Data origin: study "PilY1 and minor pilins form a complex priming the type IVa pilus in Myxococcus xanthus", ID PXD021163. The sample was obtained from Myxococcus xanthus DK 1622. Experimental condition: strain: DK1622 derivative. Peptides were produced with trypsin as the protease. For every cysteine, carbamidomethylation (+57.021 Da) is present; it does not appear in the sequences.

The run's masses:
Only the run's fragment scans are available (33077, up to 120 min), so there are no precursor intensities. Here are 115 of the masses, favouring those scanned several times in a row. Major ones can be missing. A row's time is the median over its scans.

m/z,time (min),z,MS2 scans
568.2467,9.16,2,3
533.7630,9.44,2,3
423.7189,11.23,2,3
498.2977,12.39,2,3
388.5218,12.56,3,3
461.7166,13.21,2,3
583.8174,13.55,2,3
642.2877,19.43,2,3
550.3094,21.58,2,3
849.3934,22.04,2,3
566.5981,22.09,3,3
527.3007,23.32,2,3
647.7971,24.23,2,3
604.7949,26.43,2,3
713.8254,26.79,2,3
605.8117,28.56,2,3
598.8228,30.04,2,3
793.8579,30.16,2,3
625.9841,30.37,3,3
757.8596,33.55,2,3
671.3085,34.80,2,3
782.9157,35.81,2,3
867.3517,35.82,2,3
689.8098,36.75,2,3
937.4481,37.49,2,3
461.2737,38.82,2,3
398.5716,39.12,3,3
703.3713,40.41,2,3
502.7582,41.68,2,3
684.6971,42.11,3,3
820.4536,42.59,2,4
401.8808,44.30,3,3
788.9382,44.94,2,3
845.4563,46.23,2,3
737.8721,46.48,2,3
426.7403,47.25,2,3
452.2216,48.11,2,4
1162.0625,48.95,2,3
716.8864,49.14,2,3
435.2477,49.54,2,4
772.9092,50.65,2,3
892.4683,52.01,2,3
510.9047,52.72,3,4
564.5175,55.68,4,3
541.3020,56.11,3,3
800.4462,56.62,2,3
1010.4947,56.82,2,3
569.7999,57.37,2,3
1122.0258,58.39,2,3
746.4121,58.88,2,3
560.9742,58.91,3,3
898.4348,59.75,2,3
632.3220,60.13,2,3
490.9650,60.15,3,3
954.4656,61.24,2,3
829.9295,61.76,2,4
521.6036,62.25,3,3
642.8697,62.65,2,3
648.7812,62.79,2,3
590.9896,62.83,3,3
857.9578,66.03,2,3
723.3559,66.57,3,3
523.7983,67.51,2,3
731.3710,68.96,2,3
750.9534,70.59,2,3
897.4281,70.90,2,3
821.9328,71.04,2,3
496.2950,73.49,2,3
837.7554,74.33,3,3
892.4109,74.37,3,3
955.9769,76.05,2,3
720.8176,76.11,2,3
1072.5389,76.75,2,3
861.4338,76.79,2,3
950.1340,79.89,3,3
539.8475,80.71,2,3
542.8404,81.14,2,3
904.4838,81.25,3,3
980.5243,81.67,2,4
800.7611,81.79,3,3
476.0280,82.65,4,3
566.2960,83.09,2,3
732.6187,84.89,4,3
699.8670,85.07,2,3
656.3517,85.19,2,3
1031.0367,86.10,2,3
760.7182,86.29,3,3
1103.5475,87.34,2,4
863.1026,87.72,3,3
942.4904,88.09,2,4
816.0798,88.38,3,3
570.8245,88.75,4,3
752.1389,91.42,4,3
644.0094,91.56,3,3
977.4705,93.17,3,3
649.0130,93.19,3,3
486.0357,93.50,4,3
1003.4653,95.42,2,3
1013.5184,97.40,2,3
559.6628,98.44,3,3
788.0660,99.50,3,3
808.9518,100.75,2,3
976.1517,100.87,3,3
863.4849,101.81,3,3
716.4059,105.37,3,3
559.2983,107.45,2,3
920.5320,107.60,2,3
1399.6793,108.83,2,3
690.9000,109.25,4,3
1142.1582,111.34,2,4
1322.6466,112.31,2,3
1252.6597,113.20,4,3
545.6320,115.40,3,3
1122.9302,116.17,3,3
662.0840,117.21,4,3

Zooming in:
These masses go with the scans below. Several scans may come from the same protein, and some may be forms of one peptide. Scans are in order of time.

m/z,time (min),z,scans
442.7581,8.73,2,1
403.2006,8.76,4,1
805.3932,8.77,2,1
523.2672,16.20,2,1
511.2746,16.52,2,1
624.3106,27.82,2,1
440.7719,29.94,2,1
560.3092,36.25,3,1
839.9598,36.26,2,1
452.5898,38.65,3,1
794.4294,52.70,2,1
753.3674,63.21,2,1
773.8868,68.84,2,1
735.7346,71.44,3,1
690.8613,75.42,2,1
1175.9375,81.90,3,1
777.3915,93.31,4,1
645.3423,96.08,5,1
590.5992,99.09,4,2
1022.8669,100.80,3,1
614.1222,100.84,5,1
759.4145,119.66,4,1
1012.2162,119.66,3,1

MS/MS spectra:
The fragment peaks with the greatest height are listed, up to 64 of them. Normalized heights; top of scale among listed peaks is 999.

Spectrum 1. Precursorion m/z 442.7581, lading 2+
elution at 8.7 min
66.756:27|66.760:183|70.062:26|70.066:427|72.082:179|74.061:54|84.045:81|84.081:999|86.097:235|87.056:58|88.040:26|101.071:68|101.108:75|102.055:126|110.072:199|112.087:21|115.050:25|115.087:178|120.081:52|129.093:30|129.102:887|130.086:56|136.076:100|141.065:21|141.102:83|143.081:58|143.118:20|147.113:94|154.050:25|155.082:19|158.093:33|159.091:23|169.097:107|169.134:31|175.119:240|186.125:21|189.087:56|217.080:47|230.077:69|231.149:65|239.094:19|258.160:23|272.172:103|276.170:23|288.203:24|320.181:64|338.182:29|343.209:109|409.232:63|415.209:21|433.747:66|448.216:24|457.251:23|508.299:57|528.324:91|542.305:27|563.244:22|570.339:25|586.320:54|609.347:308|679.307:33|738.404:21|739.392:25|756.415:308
Proposed sequence: KFTVHPR (very strong)
Source protein: Non-ribosomal peptide synthase/polyketide synthase (MXAN_4299, Q1D4E9)
Peaks accounted for: y1 +R (175.119), y2 +P (272.172), y3 +H (409.232), y4 +V (508.299), y5 +T (609.347), y6 +F (756.415), b2 +KF (276.170), y1-NH3 (158.093), y6-H2O (738.404), y6-NH3 (739.392), b2-H2O (258.160), a1 (101.108), internal-TVH (338.182), imm. P (70.066), imm. V (72.082), imm. T (74.061), imm. K-NH3 (84.081), imm. H (110.072), imm. R-NH3 (112.087), imm. F (120.081)

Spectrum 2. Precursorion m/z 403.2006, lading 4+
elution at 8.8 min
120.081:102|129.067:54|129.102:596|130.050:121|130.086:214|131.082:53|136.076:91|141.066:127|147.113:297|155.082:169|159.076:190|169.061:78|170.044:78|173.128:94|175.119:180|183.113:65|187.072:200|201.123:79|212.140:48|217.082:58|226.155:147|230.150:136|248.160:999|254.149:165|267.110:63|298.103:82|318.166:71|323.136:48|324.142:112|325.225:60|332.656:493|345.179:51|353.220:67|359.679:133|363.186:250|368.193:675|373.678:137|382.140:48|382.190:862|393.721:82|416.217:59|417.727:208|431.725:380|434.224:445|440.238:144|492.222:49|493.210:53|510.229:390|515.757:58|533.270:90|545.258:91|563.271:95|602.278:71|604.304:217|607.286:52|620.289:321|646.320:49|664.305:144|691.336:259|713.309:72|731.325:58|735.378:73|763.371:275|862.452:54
Proposed sequence: KDEHPGVVQGEADTK (very strong)
Source protein: Non-ribosomal peptide synthase/polyketide synthase (MXAN_4299, Q1D4E9)
Peaks accounted for: y1 +K (147.113), y2 +T (248.160), y3 +D (363.186), y4 +A (434.224), y5 +E (563.271), y6 +G (620.289), b4 (510.229), b5 +P (607.286), b6 +G (664.305), b6++ (332.656), b7 +V (763.371), b7++ (382.190), b8++ +V (431.725), y1-H2O (129.102), y1-NH3 (130.086), y2-H2O (230.150), y4-H2O (416.217), y5-H2O (545.258), y6-H2O (602.278), y7-NH3 (731.325), b4-H2O (492.222), b6-NH3++ (324.142), b7-NH3++ (373.678), b10-NH3++ (515.757), a3 (345.179), a7 (735.378), internal-PG (155.082), internal-GE-CO (159.076), internal-GE-H2O (169.061), internal-GE (187.072), internal-DT (217.082), internal-PGV (254.149), internal-EH (267.110), internal-PGVV (353.220)

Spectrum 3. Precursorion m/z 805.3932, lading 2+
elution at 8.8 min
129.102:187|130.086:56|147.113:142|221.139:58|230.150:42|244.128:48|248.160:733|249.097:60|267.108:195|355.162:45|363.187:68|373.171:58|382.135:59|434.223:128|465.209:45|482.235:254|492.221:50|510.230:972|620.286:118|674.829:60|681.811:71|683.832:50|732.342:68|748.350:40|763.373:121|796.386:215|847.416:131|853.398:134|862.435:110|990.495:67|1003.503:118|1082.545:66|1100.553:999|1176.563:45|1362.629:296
Same neutral mass as scan 2, at another charge and at about the same time. The peaks in common include that scan's b4, b7, y1, y2, y3, y4 and y6.
Proposed sequence: KDEHPGVVQGEADTK (very strong)
Source protein: Non-ribosomal peptide synthase/polyketide synthase (MXAN_4299, Q1D4E9)
Peaks accounted for: y1 +K (147.113), y2 +T (248.160), y3 +D (363.187), y4 +A (434.223), y6 +GE (620.286), y7 +Q (748.350), y8 +V (847.416), y10 +GV (1003.503), y11 +P (1100.553), y13++ +EH (683.832), b2 +KD (244.128), b3 +E (373.171), b4 +H (510.230), b7 +PGV (763.373), b8 +V (862.435), b9 +Q (990.495), b11 +GE (1176.563), b13 +AD (1362.629), b13++ (681.811), b14++ +T (732.342), y1-H2O (129.102), y1-NH3 (130.086), y2-H2O (230.150), y11-H2O (1082.545), y13-H2O++ (674.829), b3-H2O (355.162), b4-H2O (492.221), a4 (482.235), precursor-H2O++ (796.386), internal-EH-H2O (249.097), internal-EH (267.108), internal-DEH (382.135)

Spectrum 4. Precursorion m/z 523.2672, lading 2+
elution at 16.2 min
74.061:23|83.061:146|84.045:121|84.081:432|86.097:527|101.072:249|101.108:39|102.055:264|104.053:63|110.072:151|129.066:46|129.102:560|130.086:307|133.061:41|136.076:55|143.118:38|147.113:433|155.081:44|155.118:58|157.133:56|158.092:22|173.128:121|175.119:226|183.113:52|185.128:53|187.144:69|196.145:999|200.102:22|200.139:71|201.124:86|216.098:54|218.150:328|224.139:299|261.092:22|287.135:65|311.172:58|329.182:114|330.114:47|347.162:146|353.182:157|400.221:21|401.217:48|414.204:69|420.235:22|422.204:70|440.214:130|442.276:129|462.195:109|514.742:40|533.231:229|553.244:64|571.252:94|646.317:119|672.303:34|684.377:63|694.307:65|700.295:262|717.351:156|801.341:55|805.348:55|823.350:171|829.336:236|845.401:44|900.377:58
Proposed sequence: LSQALADGDR (very strong)
Source protein: Non-ribosomal peptide synthase/polyketide synthase (MXAN_4299, Q1D4E9)
Peaks accounted for: y1 +R (175.119), y4 +DGD (462.195), y5 +A (533.231), y6 +L (646.317), y7 +A (717.351), b2 +LS (201.124), b3 +Q (329.182), b4 +A (400.221), y1-NH3 (158.092), y8-H2O++ (414.204), b2-H2O (183.113), b3-H2O (311.172), a2 (173.128), internal-SQA (287.135), imm. Q-NH3 (84.045), imm. L/I (86.097), imm. Q (101.072)

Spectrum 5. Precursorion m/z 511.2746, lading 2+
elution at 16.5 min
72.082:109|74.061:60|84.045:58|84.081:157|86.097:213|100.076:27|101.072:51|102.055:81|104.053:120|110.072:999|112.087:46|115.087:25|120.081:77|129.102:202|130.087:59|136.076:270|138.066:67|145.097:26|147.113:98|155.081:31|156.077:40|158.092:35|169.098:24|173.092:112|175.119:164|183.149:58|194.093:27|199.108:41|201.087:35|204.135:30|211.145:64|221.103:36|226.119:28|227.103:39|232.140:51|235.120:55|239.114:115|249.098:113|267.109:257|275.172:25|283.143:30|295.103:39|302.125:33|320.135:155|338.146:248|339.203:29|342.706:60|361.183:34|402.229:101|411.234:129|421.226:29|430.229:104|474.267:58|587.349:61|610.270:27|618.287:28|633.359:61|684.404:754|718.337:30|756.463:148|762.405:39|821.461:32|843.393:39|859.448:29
Proposed sequence: AEHPLIGER (very strong)
Source protein: Non-ribosomal peptide synthase/polyketide synthase (MXAN_4299, Q1D4E9)
Peaks accounted for: y1 +R (175.119), y3 +GE (361.183), y4 +I (474.267), y5 +L (587.349), y6 +P (684.404), y6++ (342.706), y7 +H (821.461), y7++ (411.234), b2 +AE (201.087), b3 +H (338.146), y1-NH3 (158.092), y7-H2O++ (402.229), b3-H2O (320.135), a2 (173.092), internal-PL-CO (183.149), internal-PL (211.145), internal-HP (235.120), internal-EH-CO (239.114), internal-EH-H2O (249.098), internal-EH (267.109), imm. E-H2O (84.045), imm. L/I (86.097), imm. E (102.055), imm. H (110.072), imm. R-NH3 (112.087)

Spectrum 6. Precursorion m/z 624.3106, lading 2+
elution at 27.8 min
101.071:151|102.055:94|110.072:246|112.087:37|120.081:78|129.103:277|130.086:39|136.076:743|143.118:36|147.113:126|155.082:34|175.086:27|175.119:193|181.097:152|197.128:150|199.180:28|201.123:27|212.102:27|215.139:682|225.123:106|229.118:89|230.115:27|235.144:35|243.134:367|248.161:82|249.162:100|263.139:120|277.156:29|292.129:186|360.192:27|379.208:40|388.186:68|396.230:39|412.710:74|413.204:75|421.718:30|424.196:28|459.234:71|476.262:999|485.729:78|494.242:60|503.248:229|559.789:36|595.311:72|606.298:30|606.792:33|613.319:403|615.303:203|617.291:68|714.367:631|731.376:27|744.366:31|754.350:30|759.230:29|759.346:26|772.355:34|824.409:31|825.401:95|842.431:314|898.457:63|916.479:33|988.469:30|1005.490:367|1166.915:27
Proposed sequence: ELYQTHPGFR (very strong)
Source protein: Non-ribosomal peptide synthase/polyketide synthase (MXAN_4299, Q1D4E9)
Peaks accounted for: y1 +R (175.119), y3 +GF (379.208), y4 +P (476.262), y5 +H (613.319), y6 +T (714.367), y7 +Q (842.431), y7++ (421.718), y8 +Y (1005.490), y8++ (503.248), y9++ +L (559.789), b2 +EL (243.134), b6 (772.355), y4-NH3 (459.234), y7-H2O (824.409), y7-NH3 (825.401), y7-H2O++ (412.710), y7-NH3++ (413.204), y8-NH3 (988.469), y8-H2O++ (494.242), b2-H2O (225.123), b3-H2O (388.186), b5-H2O (617.291), b6-H2O (754.350), a1 (102.055), a2 (215.139), a6 (744.366), precursor-H2O++ (615.303), internal-PG (155.082), internal-QT-H2O (212.102), internal-QT (230.115), internal-LY (277.156), internal-YQ (292.129), imm. Q (101.071), imm. H (110.072), imm. R-NH3 (112.087), imm. F (120.081), imm. Y (136.076)

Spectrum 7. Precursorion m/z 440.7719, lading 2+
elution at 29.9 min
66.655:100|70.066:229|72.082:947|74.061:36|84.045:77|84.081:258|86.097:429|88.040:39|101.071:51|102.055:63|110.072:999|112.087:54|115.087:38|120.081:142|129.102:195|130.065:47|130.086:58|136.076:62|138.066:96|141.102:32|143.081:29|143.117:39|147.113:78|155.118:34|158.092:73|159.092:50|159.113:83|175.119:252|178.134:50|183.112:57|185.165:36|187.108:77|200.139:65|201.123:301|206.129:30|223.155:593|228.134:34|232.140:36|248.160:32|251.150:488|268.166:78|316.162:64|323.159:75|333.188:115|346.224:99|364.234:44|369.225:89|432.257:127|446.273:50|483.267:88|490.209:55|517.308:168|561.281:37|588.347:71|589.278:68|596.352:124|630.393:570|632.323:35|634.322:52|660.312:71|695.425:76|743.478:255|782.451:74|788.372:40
Proposed sequence: HLLALSAR (very strong)
Source protein: Non-ribosomal peptide synthase/polyketide synthase (MXAN_4299, Q1D4E9)
Peaks accounted for: y1 +R (175.119), y3 +SA (333.188), y4 +L (446.273), y5 +A (517.308), y6 +L (630.393), y7 +L (743.478), b2 +HL (251.150), b3 +L (364.234), y1-NH3 (158.092), y3-NH3 (316.162), b3-H2O (346.224), a2 (223.155), precursor-NH3++ (432.257), internal-LS-H2O (183.112), internal-LS (201.123), imm. L/I (86.097), imm. H (110.072), imm. R-NH3 (112.087)

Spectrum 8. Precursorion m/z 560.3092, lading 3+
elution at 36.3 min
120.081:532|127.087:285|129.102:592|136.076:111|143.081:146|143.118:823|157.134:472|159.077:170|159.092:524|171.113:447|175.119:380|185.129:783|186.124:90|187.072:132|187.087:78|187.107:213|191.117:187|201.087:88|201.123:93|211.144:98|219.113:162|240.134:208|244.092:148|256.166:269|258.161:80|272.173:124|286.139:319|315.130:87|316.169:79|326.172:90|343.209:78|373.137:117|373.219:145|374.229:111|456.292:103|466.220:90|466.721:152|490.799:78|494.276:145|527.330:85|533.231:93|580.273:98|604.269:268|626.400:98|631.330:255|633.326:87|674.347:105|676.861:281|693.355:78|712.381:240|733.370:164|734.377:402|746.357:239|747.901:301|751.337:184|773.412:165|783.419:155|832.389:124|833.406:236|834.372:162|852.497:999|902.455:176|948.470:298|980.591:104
Proposed sequence: LAAAGGEEKPEVALAPR (very strong)
Source protein: Non-ribosomal peptide synthase/polyketide synthase (MXAN_4299, Q1D4E9)
Peaks accounted for: y1 +R (175.119), y2 +P (272.173), y3 +A (343.209), y4 +L (456.292), y5 +A (527.330), y6 +V (626.400), y8 +PE (852.497), y9 +K (980.591), y9++ (490.799), y13++ (676.861), y14++ +A (712.381), y15++ +A (747.901), y16++ +A (783.419), b2 +LA (185.129), b3 +A (256.166), a2 (157.134), internal-GGE (244.092), internal-AGGE (315.130), internal-PEV (326.172), internal-GGEE (373.137)

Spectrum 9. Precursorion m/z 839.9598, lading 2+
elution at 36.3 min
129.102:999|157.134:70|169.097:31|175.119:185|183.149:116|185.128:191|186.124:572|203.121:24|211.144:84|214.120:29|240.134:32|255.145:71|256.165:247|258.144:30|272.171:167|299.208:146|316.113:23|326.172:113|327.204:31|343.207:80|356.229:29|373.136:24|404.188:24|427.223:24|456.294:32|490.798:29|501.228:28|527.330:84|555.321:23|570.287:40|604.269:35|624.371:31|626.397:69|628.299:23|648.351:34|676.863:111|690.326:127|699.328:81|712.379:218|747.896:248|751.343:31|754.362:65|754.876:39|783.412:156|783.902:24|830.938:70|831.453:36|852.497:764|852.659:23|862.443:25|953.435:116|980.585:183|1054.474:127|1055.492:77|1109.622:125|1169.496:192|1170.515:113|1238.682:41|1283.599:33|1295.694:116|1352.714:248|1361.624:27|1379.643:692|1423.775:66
The same neutral mass as scan 8, in a different charge state and at about the same time. The peaks in common include scan 8's y6, y8, y9, y9++, y13++, y14++, y15++ and y16++.
Proposed sequence: LAAAGGEEKPEVALAPR (very strong)
Source protein: Non-ribosomal peptide synthase/polyketide synthase (MXAN_4299, Q1D4E9)
Peaks accounted for: y1 +R (175.119), y2 +P (272.171), y3 +A (343.207), y4 +L (456.294), y5 +A (527.330), y6 +V (626.397), y8 +PE (852.497), y9 +K (980.585), y9++ (490.798), y10 +E (1109.622), y10++ (555.321), y11 +E (1238.682), y12 +G (1295.694), y12++ (648.351), y13 +G (1352.714), y13++ (676.863), y14 +A (1423.775), y14++ (712.379), y15++ +A (747.896), y16++ +A (783.412), b2 +LA (185.128), b3 +A (256.165), b4 +A (327.204), b7 +GGE (570.287), b8 +E (699.328), y2-NH3 (255.145), a2 (157.134), a4 (299.208), precursor-NH3++ (831.453), internal-AP (169.097), internal-AAA (214.120), internal-EK-H2O (240.134), internal-EK (258.144), internal-GEE (316.113), internal-PEV (326.172), internal-GGEE (373.136)

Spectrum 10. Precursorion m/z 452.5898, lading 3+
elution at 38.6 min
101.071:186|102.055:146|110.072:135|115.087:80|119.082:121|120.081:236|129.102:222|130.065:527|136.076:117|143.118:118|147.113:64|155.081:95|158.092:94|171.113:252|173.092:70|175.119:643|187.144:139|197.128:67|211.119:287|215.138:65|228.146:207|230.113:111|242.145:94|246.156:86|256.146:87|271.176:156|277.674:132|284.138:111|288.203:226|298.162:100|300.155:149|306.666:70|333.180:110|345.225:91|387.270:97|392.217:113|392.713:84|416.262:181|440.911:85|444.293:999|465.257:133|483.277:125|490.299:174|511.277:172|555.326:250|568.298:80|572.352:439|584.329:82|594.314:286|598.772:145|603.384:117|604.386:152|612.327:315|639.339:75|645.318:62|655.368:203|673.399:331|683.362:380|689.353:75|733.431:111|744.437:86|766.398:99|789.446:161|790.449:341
Proposed sequence: ARPWTATQGVLR (very strong)
Source protein: Non-ribosomal peptide synthase/polyketide synthase (MXAN_4299, Q1D4E9)
Peaks accounted for: y1 +R (175.119), y2 +L (288.203), y3 +V (387.270), y4 +G (444.293), y5 +Q (572.352), y6 +T (673.399), y7 +A (744.437), b2 +AR (228.146), b4 +PW (511.277), b4++ (256.146), b5 +T (612.327), b5++ (306.666), b6 +A (683.362), b7++ +T (392.713), y1-NH3 (158.092), y2-NH3 (271.176), y5-NH3 (555.326), b2-NH3 (211.119), b5-H2O (594.314), b6-H2O++ (333.180), b7-H2O (766.398), a5 (584.329), a6 (655.368), internal-TA-H2O (155.081), internal-TA (173.092), internal-TQ (230.113), internal-PW (284.138), imm. Q (101.071)
Further peaks fit a co-eluting peptide: LGEITTLR, 2+, precursor 451.77. Ions: b2 (171.113), b3 (300.155), y4 (490.299), y5 (603.384), y7 (789.446)

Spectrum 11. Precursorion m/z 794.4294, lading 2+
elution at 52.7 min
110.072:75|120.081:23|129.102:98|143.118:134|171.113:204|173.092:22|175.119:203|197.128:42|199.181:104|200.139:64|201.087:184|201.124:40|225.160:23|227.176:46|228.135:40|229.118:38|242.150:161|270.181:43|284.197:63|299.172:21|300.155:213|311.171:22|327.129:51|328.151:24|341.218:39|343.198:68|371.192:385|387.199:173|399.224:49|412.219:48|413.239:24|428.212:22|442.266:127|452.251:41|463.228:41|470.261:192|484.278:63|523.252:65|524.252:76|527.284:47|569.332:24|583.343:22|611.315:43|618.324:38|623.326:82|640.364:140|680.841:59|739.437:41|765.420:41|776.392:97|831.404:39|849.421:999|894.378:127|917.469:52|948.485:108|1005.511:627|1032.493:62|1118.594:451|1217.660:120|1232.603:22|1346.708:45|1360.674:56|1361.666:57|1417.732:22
Proposed sequence: AVAEVLGVPEVHPDR (very strong)
Source protein: Non-ribosomal peptide synthase/polyketide synthase (MXAN_4299, Q1D4E9)
Peaks accounted for: y1 +R (175.119), y3 +PD (387.199), y4 +H (524.252), y5 +V (623.326), y7 +PE (849.421), y8 +V (948.485), y9 +G (1005.511), y10 +L (1118.594), y11 +V (1217.660), y12 +E (1346.708), y13 +A (1417.732), b2 +AV (171.113), b3 +A (242.150), b4 +E (371.192), b5 +V (470.261), b6 +L (583.343), b7 +G (640.364), b8 +V (739.437), y7-H2O (831.404), b5-H2O (452.251), a2 (143.118), a4 (343.198), a5 (442.266), internal-AE-CO (173.092), internal-VP (197.128), internal-AE (201.087), internal-EV-CO (201.124), internal-EV (229.118), internal-VLG (270.181), internal-VAE (300.155), internal-VAEV (399.224), internal-AEVL (413.239), internal-PEVH (463.228), imm. H (110.072)

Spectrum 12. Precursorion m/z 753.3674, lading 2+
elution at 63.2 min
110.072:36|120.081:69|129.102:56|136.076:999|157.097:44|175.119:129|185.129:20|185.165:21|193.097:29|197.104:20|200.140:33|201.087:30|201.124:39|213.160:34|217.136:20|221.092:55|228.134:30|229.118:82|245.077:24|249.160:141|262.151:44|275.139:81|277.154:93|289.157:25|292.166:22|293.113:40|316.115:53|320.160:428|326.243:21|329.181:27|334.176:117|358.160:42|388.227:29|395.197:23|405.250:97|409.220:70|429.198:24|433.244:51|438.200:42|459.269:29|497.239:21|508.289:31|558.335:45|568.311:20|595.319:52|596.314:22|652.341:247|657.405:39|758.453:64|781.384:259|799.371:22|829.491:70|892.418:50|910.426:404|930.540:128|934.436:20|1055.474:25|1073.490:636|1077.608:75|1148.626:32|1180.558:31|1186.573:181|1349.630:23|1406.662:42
Proposed sequence: VGYLYEEGSVFSR (very strong)
Source protein: Non-ribosomal peptide synthase/polyketide synthase (MXAN_4299, Q1D4E9)
Peaks accounted for: y1 +R (175.119), y2 +S (262.151), y3 +F (409.220), y4 +V (508.289), y5 +S (595.319), y6 +G (652.341), y7 +E (781.384), y8 +E (910.426), y9 +Y (1073.490), y10 +L (1186.573), y11 +Y (1349.630), y12 +G (1406.662), b2 +VG (157.097), b3 +Y (320.160), b4 +L (433.244), b5 +Y (596.314), y8-H2O (892.418), y9-H2O (1055.474), a2 (129.102), a3 (292.166), a4 (405.250), a5 (568.311), internal-GY-CO (193.097), internal-GY (221.092), internal-YL-CO (249.160), internal-YL (277.154), internal-YE (293.113), internal-EEG (316.115), internal-GYL (334.176), internal-GYLY (497.239), imm. F (120.081), imm. Y (136.076)
Further peaks fit a co-eluting peptide: LDEAFTATVVAVNR, 2+, precursor 753.40. Ions: b2 (229.118), b3 (358.160), y3 (388.227), b4 (429.198), y4 (459.269), y5 (558.335), y6 (657.405), y7 (758.453), y8 (829.491), y9 (930.540), y10 (1077.608)

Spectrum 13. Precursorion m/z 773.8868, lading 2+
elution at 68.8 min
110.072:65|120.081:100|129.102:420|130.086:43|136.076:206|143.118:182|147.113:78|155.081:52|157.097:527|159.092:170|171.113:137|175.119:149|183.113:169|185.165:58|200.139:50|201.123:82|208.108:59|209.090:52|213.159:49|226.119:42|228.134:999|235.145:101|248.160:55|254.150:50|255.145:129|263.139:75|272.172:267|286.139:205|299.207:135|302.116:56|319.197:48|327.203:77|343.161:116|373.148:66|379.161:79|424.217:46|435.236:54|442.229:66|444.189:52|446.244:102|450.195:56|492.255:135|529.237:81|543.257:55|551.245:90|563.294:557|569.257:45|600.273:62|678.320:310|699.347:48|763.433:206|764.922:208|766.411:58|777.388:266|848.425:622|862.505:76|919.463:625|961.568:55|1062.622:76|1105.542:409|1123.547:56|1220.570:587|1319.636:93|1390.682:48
Proposed sequence: GVAVDWAAVDAGYPR (very strong)
Source protein: Non-ribosomal peptide synthase/polyketide synthase (MXAN_4299, Q1D4E9)
Peaks accounted for: y1 +R (175.119), y2 +P (272.172), y3 +Y (435.236), y4 +G (492.255), y5 +A (563.294), y6 +D (678.320), y7 +V (777.388), y8 +A (848.425), y9 +A (919.463), y10 +W (1105.542), y11 +D (1220.570), y12 +V (1319.636), y13 +A (1390.682), b2 +GV (157.097), b3 +A (228.134), b4 +V (327.203), b5 +D (442.229), b7 +WA (699.347), y2-NH3 (255.145), b5-H2O (424.217), a2 (129.102), a3 (200.139), a4 (299.207), internal-VA-CO (143.118), internal-VA (171.113), internal-AVD (286.139), internal-DW (302.116), internal-VDAG (343.161), internal-DWA (373.148), internal-DWAA (444.189), imm. Y (136.076), imm. W (159.092)

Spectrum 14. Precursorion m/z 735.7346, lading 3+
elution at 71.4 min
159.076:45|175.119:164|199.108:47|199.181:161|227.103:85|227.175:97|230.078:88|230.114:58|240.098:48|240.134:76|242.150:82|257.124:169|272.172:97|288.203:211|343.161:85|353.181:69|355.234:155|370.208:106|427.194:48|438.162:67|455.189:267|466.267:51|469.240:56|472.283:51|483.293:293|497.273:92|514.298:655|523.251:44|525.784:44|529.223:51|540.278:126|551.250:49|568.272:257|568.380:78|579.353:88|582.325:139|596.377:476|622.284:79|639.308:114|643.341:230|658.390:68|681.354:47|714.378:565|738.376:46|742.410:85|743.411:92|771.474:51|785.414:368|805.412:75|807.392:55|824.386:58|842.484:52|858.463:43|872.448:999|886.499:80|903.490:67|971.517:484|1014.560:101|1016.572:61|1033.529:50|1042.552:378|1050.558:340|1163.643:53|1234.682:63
Proposed sequence: LIQQLPEGGNIAVSAAEPELR (very strong)
Source protein: Non-ribosomal peptide synthase/polyketide synthase (MXAN_4299, Q1D4E9)
Peaks accounted for: y1 +R (175.119), y2 +L (288.203), y4 +PE (514.298), y5 +E (643.341), y6 +A (714.378), y7 +A (785.414), y8 +S (872.448), y9 +V (971.517), y10 +A (1042.552), y16++ (805.412), b2 +LI (227.175), b3 +Q (355.234), b4 +Q (483.293), b5 +L (596.377), b10 (1050.558), b11 +I (1163.643), b12 +A (1234.682), y4-NH3 (497.273), b4-NH3 (466.267), b5-NH3 (579.353), b10-NH3 (1033.529), a2 (199.181), a5 (568.380), internal-SA (159.076), internal-PE-CO (199.108), internal-PE (227.103), internal-SAA (230.114), internal-IQ (242.150), internal-QQ (257.124), internal-IQQ (370.208), internal-PEGGN (455.189), internal-PEGGNI (568.272)

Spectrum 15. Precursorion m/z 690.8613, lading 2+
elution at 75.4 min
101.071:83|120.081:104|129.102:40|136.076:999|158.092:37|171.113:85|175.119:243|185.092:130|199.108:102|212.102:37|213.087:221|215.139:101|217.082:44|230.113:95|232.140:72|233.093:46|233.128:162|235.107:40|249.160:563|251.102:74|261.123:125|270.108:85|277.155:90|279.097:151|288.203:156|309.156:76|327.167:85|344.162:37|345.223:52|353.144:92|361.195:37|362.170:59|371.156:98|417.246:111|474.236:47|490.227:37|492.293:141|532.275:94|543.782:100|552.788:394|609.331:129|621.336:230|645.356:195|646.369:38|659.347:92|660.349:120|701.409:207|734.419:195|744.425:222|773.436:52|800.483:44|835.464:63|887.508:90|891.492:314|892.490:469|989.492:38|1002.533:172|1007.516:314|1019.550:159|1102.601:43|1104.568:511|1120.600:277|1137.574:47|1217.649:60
Proposed sequence: YLPDGTIEFLGR (very strong)
Source protein: Non-ribosomal peptide synthase/polyketide synthase (MXAN_4299, Q1D4E9)
Peaks accounted for: y1 +R (175.119), y2 +G (232.140), y3 +L (345.223), y4 +F (492.293), y5 +E (621.336), y6 +I (734.419), y7 +T (835.464), y8 +G (892.490), y9 +D (1007.516), y10 +P (1104.568), y10++ (552.788), y11 +L (1217.649), y11++ (609.331), b2 +YL (277.155), y1-NH3 (158.092), y10-H2O++ (543.782), a2 (249.160), internal-LG (171.113), internal-PD-CO (185.092), internal-PD (213.087), internal-TI (215.139), internal-PDG (270.108), internal-PDGT (371.156), imm. F (120.081), imm. Y (136.076)
Further peaks fit a co-eluting peptide: YDVDSVGAIVWR, 2+, precursor 690.36. Ions: b2 (279.097), y2 (361.195), y6 (701.409), y7 (800.483), y8 (887.508), y9 (1002.533)

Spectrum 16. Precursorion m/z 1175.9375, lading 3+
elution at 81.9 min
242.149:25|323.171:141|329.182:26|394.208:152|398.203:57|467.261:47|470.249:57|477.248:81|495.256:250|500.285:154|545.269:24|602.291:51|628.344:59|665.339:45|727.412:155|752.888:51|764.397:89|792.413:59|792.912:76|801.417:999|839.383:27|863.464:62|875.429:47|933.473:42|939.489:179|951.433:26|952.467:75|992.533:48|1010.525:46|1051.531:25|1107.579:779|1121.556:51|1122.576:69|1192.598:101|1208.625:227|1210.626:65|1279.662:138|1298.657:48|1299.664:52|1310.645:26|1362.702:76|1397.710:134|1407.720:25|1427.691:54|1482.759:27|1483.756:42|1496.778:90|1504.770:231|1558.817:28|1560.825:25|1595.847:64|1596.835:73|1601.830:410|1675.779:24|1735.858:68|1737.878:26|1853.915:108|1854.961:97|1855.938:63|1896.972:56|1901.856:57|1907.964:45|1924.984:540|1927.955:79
Proposed sequence: AGLSSFGIGGTNVHVVVEEAPPQATPAPDVQPLDR (very strong)
Source protein: Non-ribosomal peptide synthase/polyketide synthase (MXAN_4299, Q1D4E9)
Peaks accounted for: y4 (500.285), y5 +Q (628.344), y6 +V (727.412), y8 +PD (939.489), y8++ (470.249), y9 +A (1010.525), y10 +P (1107.579), y11 +T (1208.625), y12 +A (1279.662), y13 +Q (1407.720), y14 +P (1504.770), y14++ (752.888), y15 +P (1601.830), y15++ (801.417), b3 +AGL (242.149), b4 +S (329.182), b14 (1298.657), b15 +V (1397.710), b16 +V (1496.778), b17 +V (1595.847), b19 +EE (1853.915), b20 +A (1924.984), y15-H2O++ (792.413), y15-NH3++ (792.912), b5-H2O (398.203), b6-H2O (545.269), b7-H2O (602.291), b20-NH3 (1907.964), b22-NH3++ (1051.531), a20 (1896.972), internal-PPQ (323.171), internal-APPQ (394.208), internal-PPQAT (495.256), b14 iso1 (1299.664)

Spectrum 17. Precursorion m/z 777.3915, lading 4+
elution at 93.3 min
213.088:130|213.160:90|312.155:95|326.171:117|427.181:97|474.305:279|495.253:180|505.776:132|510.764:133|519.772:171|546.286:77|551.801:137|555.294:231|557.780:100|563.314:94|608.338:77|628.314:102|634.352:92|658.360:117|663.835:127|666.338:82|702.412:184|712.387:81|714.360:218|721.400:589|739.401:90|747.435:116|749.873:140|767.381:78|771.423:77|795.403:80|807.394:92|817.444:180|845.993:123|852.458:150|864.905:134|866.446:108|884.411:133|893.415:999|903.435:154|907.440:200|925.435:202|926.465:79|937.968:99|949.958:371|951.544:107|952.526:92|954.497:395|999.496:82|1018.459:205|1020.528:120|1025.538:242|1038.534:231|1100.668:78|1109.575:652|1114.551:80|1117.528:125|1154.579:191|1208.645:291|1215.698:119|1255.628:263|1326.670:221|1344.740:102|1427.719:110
Proposed sequence: AWSLHATGTLAVLGDDATATEAHDLDSVLR (very strong)
Source protein: Non-ribosomal peptide synthase/polyketide synthase (MXAN_4299, Q1D4E9)
Peaks accounted for: y4 (474.305), y6 +LD (702.412), y7 +D (817.444), y8 +H (954.497), y9 +A (1025.538), y10 +E (1154.579), y11 +T (1255.628), y11++ (628.314), y12 +A (1326.670), y12++ (663.835), y13 +T (1427.719), y13++ (714.360), y14++ +A (749.873), y15++ +D (807.394), y16++ +D (864.905), y17++ +G (893.415), y18++ +L (949.958), y19++ +V (999.496), b6 (666.338), b7 +T (767.381), b10 +GTL (1038.534), b10++ (519.772), b11 +A (1109.575), b11++ (555.294), b12 +V (1208.645), b19++ (926.465), b27+++ (907.440), y17-H2O++ (884.411), b10-H2O (1020.528), b10-H2O++ (510.764), b11-H2O++ (546.286), internal-VL (213.160)

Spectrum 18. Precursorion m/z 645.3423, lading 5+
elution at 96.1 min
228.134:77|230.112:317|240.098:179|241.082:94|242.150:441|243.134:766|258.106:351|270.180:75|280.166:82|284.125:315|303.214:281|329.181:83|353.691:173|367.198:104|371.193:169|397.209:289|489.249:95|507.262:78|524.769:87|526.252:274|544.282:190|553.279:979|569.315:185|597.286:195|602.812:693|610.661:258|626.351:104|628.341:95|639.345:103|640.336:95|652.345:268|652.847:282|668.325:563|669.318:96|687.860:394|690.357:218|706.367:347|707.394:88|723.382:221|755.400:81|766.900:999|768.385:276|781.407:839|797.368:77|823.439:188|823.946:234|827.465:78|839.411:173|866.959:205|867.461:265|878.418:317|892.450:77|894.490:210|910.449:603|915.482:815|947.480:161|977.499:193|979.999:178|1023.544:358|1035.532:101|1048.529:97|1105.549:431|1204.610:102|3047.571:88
Proposed sequence: IEPGEIEAALLQEPSISAAVVGAVGDHHEKR (very strong)
Source protein: Non-ribosomal peptide synthase/polyketide synthase (MXAN_4299, Q1D4E9)
Peaks accounted for: y2 +KR (303.214), y4 +HE (569.315), y5 +H (706.367), y5++ (353.691), y7 +GD (878.418), y8 +V (977.499), y8++ (489.249), y9 +A (1048.529), y9++ (524.769), y10 +G (1105.549), y10++ (553.279), y11 +V (1204.610), y11++ (602.812), y12++ +V (652.345), y13++ +A (687.860), y14++ +A (723.382), y15++ +S (766.900), y16++ +I (823.439), y17++ +S (866.959), y18++ +P (915.482), y18+++ (610.661), y19++ +E (979.999), b2 +IE (243.134), b4 +PG (397.209), b5 +E (526.252), b6 +I (639.345), b7 +E (768.385), b8 +A (839.411), b9 +A (910.449), b10 +L (1023.544), y10-H2O++ (544.282), y20-NH3++ (1035.532), b9-H2O (892.450), internal-VGA (228.134), internal-SAA (230.112), internal-QE-H2O (240.098), internal-LQ (242.150), internal-QE (258.106), internal-AVV (270.180), internal-EPG (284.125), internal-SAAV (329.181), internal-LQE (371.193), internal-PGEIEA (597.286), y12++ iso1 (652.847), y16++ iso1 (823.946), y17++ iso1 (867.461)

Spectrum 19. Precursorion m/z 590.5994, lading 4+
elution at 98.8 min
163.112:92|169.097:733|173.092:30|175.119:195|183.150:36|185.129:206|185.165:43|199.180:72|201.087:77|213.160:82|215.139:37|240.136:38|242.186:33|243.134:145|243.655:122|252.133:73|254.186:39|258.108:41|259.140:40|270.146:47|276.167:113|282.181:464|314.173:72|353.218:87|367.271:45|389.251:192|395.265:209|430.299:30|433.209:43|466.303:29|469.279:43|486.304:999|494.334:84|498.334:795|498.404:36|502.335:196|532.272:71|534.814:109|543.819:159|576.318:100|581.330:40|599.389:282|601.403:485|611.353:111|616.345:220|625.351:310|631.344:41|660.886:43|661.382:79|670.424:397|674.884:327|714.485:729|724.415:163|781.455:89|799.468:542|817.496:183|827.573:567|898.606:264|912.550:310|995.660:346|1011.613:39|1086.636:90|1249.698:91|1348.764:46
Proposed sequence: KLPEHLVPATYVVLEALPLTR (very strong)
Source protein: Non-ribosomal peptide synthase/polyketide synthase (MXAN_4299, Q1D4E9)
Peaks accounted for: y1 +R (175.119), y2 +T (276.167), y3 +L (389.251), y4 +P (486.304), y4++ (243.655), y5 +L (599.389), y6 +A (670.424), y7 +E (799.468), y8 +L (912.550), y9 +V (1011.613), b2 +KL (242.186), b7 (817.496), b10 +PAT (1086.636), b10++ (543.819), b11 +Y (1249.698), b11++ (625.351), b12 +V (1348.764), b12++ (674.884), b13++ +V (724.415), y2-NH3 (259.140), y4-NH3 (469.279), y7-H2O (781.455), b10-H2O++ (534.814), b11-H2O++ (616.345), internal-PA (169.097), internal-AT (173.092), internal-LV-CO (185.165), internal-EA (201.087), internal-LV (213.160), internal-LT (215.139), internal-LE (243.134), internal-PAT-H2O (252.133), internal-PAT (270.146), internal-LEA (314.173), internal-ALPL (395.265), internal-PATY (433.209), internal-PEHLV (576.318), internal-PATYVV (631.344)
Further peaks fit a co-eluting peptide: IAPAIIVLITR, 2+, precursor 590.40. Ions: b2 (185.129), b3 (282.181), b4 (353.218), b5 (466.303), y4 (502.335), y5 (601.403), y6 (714.485), y7 (827.573), y8 (898.606), y9 (995.660)

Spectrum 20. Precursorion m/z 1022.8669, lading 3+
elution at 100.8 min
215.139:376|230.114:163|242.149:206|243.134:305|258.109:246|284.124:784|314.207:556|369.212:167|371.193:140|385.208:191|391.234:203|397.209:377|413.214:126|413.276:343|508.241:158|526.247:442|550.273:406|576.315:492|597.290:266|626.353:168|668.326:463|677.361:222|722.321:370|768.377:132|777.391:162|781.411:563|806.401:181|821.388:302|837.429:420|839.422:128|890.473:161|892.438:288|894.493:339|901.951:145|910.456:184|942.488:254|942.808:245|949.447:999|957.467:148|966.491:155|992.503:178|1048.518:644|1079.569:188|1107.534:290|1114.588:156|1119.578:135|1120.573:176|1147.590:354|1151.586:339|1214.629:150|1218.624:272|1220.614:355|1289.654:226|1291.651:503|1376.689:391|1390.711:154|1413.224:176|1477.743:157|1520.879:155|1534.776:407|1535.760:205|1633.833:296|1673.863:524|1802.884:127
Relative to scan 18, the neutral mass is about 156.10 Da lighter. Shared peaks include scan 18's b2, b4, b5, b7, b8 and b9. Shifted by that mass: scan 18's y4 to 413.214 (y3 here), y5 to 550.273 (y4 here), y7 to 722.321 (y6 here), y8 to 821.388 (y7 here), y10 to 949.447 (y9 here).
Proposed sequence: IEPGEIEAALLQEPSISAAVVGAVGDHHEK (very strong)
Source protein: Non-ribosomal peptide synthase/polyketide synthase (MXAN_4299, Q1D4E9)
Peaks accounted for: y3 +HEK (413.214), y4 +H (550.273), y6 +GD (722.321), y7 +V (821.388), y9 +GA (949.447), y10 +V (1048.518), y11 +V (1147.590), y12 +A (1218.624), y13 +A (1289.654), y14 +S (1376.689), y17 +PSI (1673.863), y17++ (837.429), y18++ +E (901.951), y22++ (1114.588), y24++ +EA (1214.629), b2 +IE (243.134), b4 +PG (397.209), b5 +E (526.247), b7 +IE (768.377), b8 +A (839.422), b9 +A (910.456), y19-NH3++ (957.467), b5-H2O (508.241), a2 (215.139), a4 (369.212), internal-SAA (230.114), internal-LQ (242.149), internal-QE (258.109), internal-EPG (284.124), internal-LQE (371.193), internal-IEAA (385.208), internal-PGEIEA (597.290)
Further peaks fit a co-eluting peptide: SLLVVGSVALDSVETPFGQK, 2+, precursor 1023.56. Ions: b3 (314.207), b4 (413.276), y5 (576.315), y6 (677.361), y7 (806.401), y9 (992.503), y10 (1107.534), y11 (1220.614), y12 (1291.651), y15 (1534.776), y16 (1633.833)

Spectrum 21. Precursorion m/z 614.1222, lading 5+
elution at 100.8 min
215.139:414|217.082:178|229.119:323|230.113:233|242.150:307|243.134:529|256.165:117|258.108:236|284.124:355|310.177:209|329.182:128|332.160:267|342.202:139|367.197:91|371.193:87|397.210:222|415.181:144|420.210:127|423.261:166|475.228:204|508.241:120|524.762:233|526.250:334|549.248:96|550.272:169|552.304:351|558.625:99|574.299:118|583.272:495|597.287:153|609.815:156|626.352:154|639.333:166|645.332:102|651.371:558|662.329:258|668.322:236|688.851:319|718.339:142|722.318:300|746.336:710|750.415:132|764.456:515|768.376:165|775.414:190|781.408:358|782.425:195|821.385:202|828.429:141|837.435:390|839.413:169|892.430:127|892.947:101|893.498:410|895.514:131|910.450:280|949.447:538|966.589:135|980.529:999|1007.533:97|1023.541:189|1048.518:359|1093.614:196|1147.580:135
The same neutral mass as scan 20, in a different charge state and at about the same time. Shared peaks include scan 20's b9, y4, y6, y7, y9, y10, y11 and y17++.
Proposed sequence: IEPGEIEAALLQEPSISAAVVGAVGDHHEK (very strong)
Source protein: Non-ribosomal peptide synthase/polyketide synthase (MXAN_4299, Q1D4E9)
Peaks accounted for: y4 (550.272), y6 +GD (722.318), y7 +V (821.385), y8 +A (892.430), y9 +G (949.447), y9++ (475.228), y10 +V (1048.518), y10++ (524.762), y11 +V (1147.580), y11++ (574.299), y12++ +A (609.815), y13++ +A (645.332), y14++ +S (688.851), y17++ +PSI (837.435), y17+++ (558.625), b2 +IE (243.134), b4 +PG (397.210), b5 +E (526.250), b6 +I (639.333), b7 +E (768.376), b8 +A (839.413), b9 +A (910.450), b10 +L (1023.541), y17-H2O++ (828.429), y18-H2O++ (892.947), b5-H2O (508.241), a2 (215.139), internal-SAA (230.113), internal-AAV (242.150), internal-AAL (256.165), internal-EPG (284.124), internal-SAAV (329.182), internal-LQE (371.193), internal-PGEIEA (597.287)

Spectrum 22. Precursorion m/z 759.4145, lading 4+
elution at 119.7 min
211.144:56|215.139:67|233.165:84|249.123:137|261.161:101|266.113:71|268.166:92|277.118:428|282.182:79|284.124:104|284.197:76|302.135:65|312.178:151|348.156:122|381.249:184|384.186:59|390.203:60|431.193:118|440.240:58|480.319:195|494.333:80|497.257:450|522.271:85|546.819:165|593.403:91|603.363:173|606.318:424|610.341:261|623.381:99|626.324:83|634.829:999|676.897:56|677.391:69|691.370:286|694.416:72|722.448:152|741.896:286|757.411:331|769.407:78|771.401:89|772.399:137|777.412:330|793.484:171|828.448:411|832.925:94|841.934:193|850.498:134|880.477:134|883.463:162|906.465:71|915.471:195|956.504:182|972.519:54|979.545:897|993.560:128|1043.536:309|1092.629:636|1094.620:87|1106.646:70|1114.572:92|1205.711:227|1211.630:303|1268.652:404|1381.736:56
Proposed sequence: VPLAVLEAGELLFEATLGPASQAFLGQHR (strong)
Source protein: Non-ribosomal peptide synthase/polyketide synthase (MXAN_4299, Q1D4E9)
Peaks accounted for: y2 +HR (312.178), y3 +Q (440.240), y4 +G (497.257), y5 +L (610.341), y6 +F (757.411), y7 +A (828.448), y8 +Q (956.504), y9 +S (1043.536), y9++ (522.271), y10 +A (1114.572), y11 +P (1211.630), y11++ (606.318), y12 +G (1268.652), y12++ (634.829), y13 +L (1381.736), y13++ (691.370), y14++ +T (741.896), y15++ +A (777.412), y16++ +E (841.934), y17++ +F (915.471), b4 (381.249), b5 +V (480.319), b6 +L (593.403), b7 +E (722.448), b8 +A (793.484), b9 +G (850.498), b10 +E (979.545), b11 +L (1092.629), b12 +L (1205.711), y16-H2O++ (832.925), y17-H2O++ (906.465), internal-PL (211.144), internal-TL (215.139), internal-LF-CO (233.165), internal-FE-CO (249.123), internal-LF (261.161), internal-LGP (268.166), internal-FE (277.118), internal-PLA (282.182), internal-EAT-H2O (284.124), internal-LAV (284.197), internal-EAT (302.135), internal-FEA (348.156), internal-PASQ (384.186), internal-LFE (390.203), internal-PLAVL (494.333), internal-PLAVLE (623.381)

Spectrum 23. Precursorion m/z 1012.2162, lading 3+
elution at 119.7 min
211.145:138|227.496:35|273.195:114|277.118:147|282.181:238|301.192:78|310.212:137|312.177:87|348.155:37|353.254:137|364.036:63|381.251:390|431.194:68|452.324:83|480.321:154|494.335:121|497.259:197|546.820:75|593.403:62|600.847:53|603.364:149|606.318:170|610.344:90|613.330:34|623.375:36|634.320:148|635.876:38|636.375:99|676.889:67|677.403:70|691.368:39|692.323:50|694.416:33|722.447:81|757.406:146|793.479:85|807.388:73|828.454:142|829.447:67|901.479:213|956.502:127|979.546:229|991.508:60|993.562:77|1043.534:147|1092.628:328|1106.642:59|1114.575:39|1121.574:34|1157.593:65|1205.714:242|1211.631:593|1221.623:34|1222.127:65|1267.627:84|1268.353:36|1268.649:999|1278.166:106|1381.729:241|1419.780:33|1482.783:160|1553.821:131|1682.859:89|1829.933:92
Same neutral mass as scan 22, in a different charge state and at about the same time. The peaks in common include that scan's y8, y9, y10, y11, y11++, y12, y13 and y13++.
Proposed sequence: VPLAVLEAGELLFEATLGPASQAFLGQHR (very strong)
Source protein: Non-ribosomal peptide synthase/polyketide synthase (MXAN_4299, Q1D4E9)
Peaks accounted for: y2 +HR (312.177), y4 +GQ (497.259), y5 +L (610.344), y6 +F (757.406), y7 +A (828.454), y8 +Q (956.502), y9 +S (1043.534), y10 +A (1114.575), y11 +P (1211.631), y11++ (606.318), y12 +G (1268.649), y13 +L (1381.729), y13++ (691.368), y14 +T (1482.783), y15 +A (1553.821), y16 +E (1682.859), y17 +F (1829.933), y21++ (1121.574), y23++ +EA (1221.623), y24++ +L (1278.166), y27++ +LAV (1419.780), b3 +VPL (310.212), b4 +A (381.251), b5 +V (480.321), b6 +L (593.403), b7 +E (722.447), b8 +A (793.479), b10 +GE (979.546), b11 +L (1092.628), b12 +L (1205.714), a4 (353.254), a5 (452.324), internal-PL (211.145), internal-FE (277.118), internal-PLA (282.181), internal-FEA (348.155), internal-PLAVL (494.335), internal-PLAVLE (623.375), y23++ iso1 (1222.127)

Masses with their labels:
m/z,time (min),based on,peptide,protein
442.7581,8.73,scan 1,KFTVHPR,Non-ribosomal peptide synthase/polyketide synthase (Q1D4E9)
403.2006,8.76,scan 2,KDEHPGVVQGEADTK,Non-ribosomal peptide synthase/polyketide synthase (Q1D4E9)
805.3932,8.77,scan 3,KDEHPGVVQGEADTK,Non-ribosomal peptide synthase/polyketide synthase (Q1D4E9)
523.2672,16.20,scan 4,LSQALADGDR,Non-ribosomal peptide synthase/polyketide synthase (Q1D4E9)
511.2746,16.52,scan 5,AEHPLIGER,Non-ribosomal peptide synthase/polyketide synthase (Q1D4E9)
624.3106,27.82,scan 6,ELYQTHPGFR,Non-ribosomal peptide synthase/polyketide synthase (Q1D4E9)
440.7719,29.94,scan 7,HLLALSAR,Non-ribosomal peptide synthase/polyketide synthase (Q1D4E9)
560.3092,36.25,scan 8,LAAAGGEEKPEVALAPR,Non-ribosomal peptide synthase/polyketide synthase (Q1D4E9)
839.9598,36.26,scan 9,LAAAGGEEKPEVALAPR,Non-ribosomal peptide synthase/polyketide synthase (Q1D4E9)
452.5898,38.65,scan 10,ARPWTATQGVLR,Non-ribosomal peptide synthase/polyketide synthase (Q1D4E9)
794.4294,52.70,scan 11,AVAEVLGVPEVHPDR,Non-ribosomal peptide synthase/polyketide synthase (Q1D4E9)
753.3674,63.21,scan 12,VGYLYEEGSVFSR,Non-ribosomal peptide synthase/polyketide synthase (Q1D4E9)
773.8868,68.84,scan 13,GVAVDWAAVDAGYPR,Non-ribosomal peptide synthase/polyketide synthase (Q1D4E9)
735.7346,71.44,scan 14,LIQQLPEGGNIAVSAAEPELR,Non-ribosomal peptide synthase/polyketide synthase (Q1D4E9)
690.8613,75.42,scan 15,YLPDGTIEFLGR,Non-ribosomal peptide synthase/polyketide synthase (Q1D4E9)
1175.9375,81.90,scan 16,AGLSSFGIGGTNVHVVVEEAPPQATPAPDVQPLDR,Non-ribosomal peptide synthase/polyketide synthase (Q1D4E9)
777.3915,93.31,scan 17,AWSLHATGTLAVLGDDATATEAHDLDSVLR,Non-ribosomal peptide synthase/polyketide synthase (Q1D4E9)
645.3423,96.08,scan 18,IEPGEIEAALLQEPSISAAVVGAVGDHHEKR,Non-ribosomal peptide synthase/polyketide synthase (Q1D4E9)
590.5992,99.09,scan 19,KLPEHLVPATYVVLEALPLTR,Non-ribosomal peptide synthase/polyketide synthase (Q1D4E9)
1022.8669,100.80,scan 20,IEPGEIEAALLQEPSISAAVVGAVGDHHEK,Non-ribosomal peptide synthase/polyketide synthase (Q1D4E9)
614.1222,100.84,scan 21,IEPGEIEAALLQEPSISAAVVGAVGDHHEK,Non-ribosomal peptide synthase/polyketide synthase (Q1D4E9)
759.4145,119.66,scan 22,VPLAVLEAGELLFEATLGPASQAFLGQHR,Non-ribosomal peptide synthase/polyketide synthase (Q1D4E9)
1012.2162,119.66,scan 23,VPLAVLEAGELLFEATLGPASQAFLGQHR,Non-ribosomal peptide synthase/polyketide synthase (Q1D4E9)

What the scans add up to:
- Scans 1, 2, 3, 4, 5, 6, 7, 8, 9, 10, 11, 12, 13, 14, 15, 16, 17, 18, 19, 20, 21, 22 and 23: 19 peptides of Non-ribosomal peptide synthase/polyketide synthase (MXAN_4299, Q1D4E9). These scans cover residues 902-908, 922-933, 945-975, 1001-1021, 1067-1081, 1126-1142, 1355-1367, 1395-1404, 1543-1589, 1592-1599, 1660-1674, 1696-1705, 1800-1820, 1994-2008, 2041-2078 and 2155-2184 of its 2973 residues.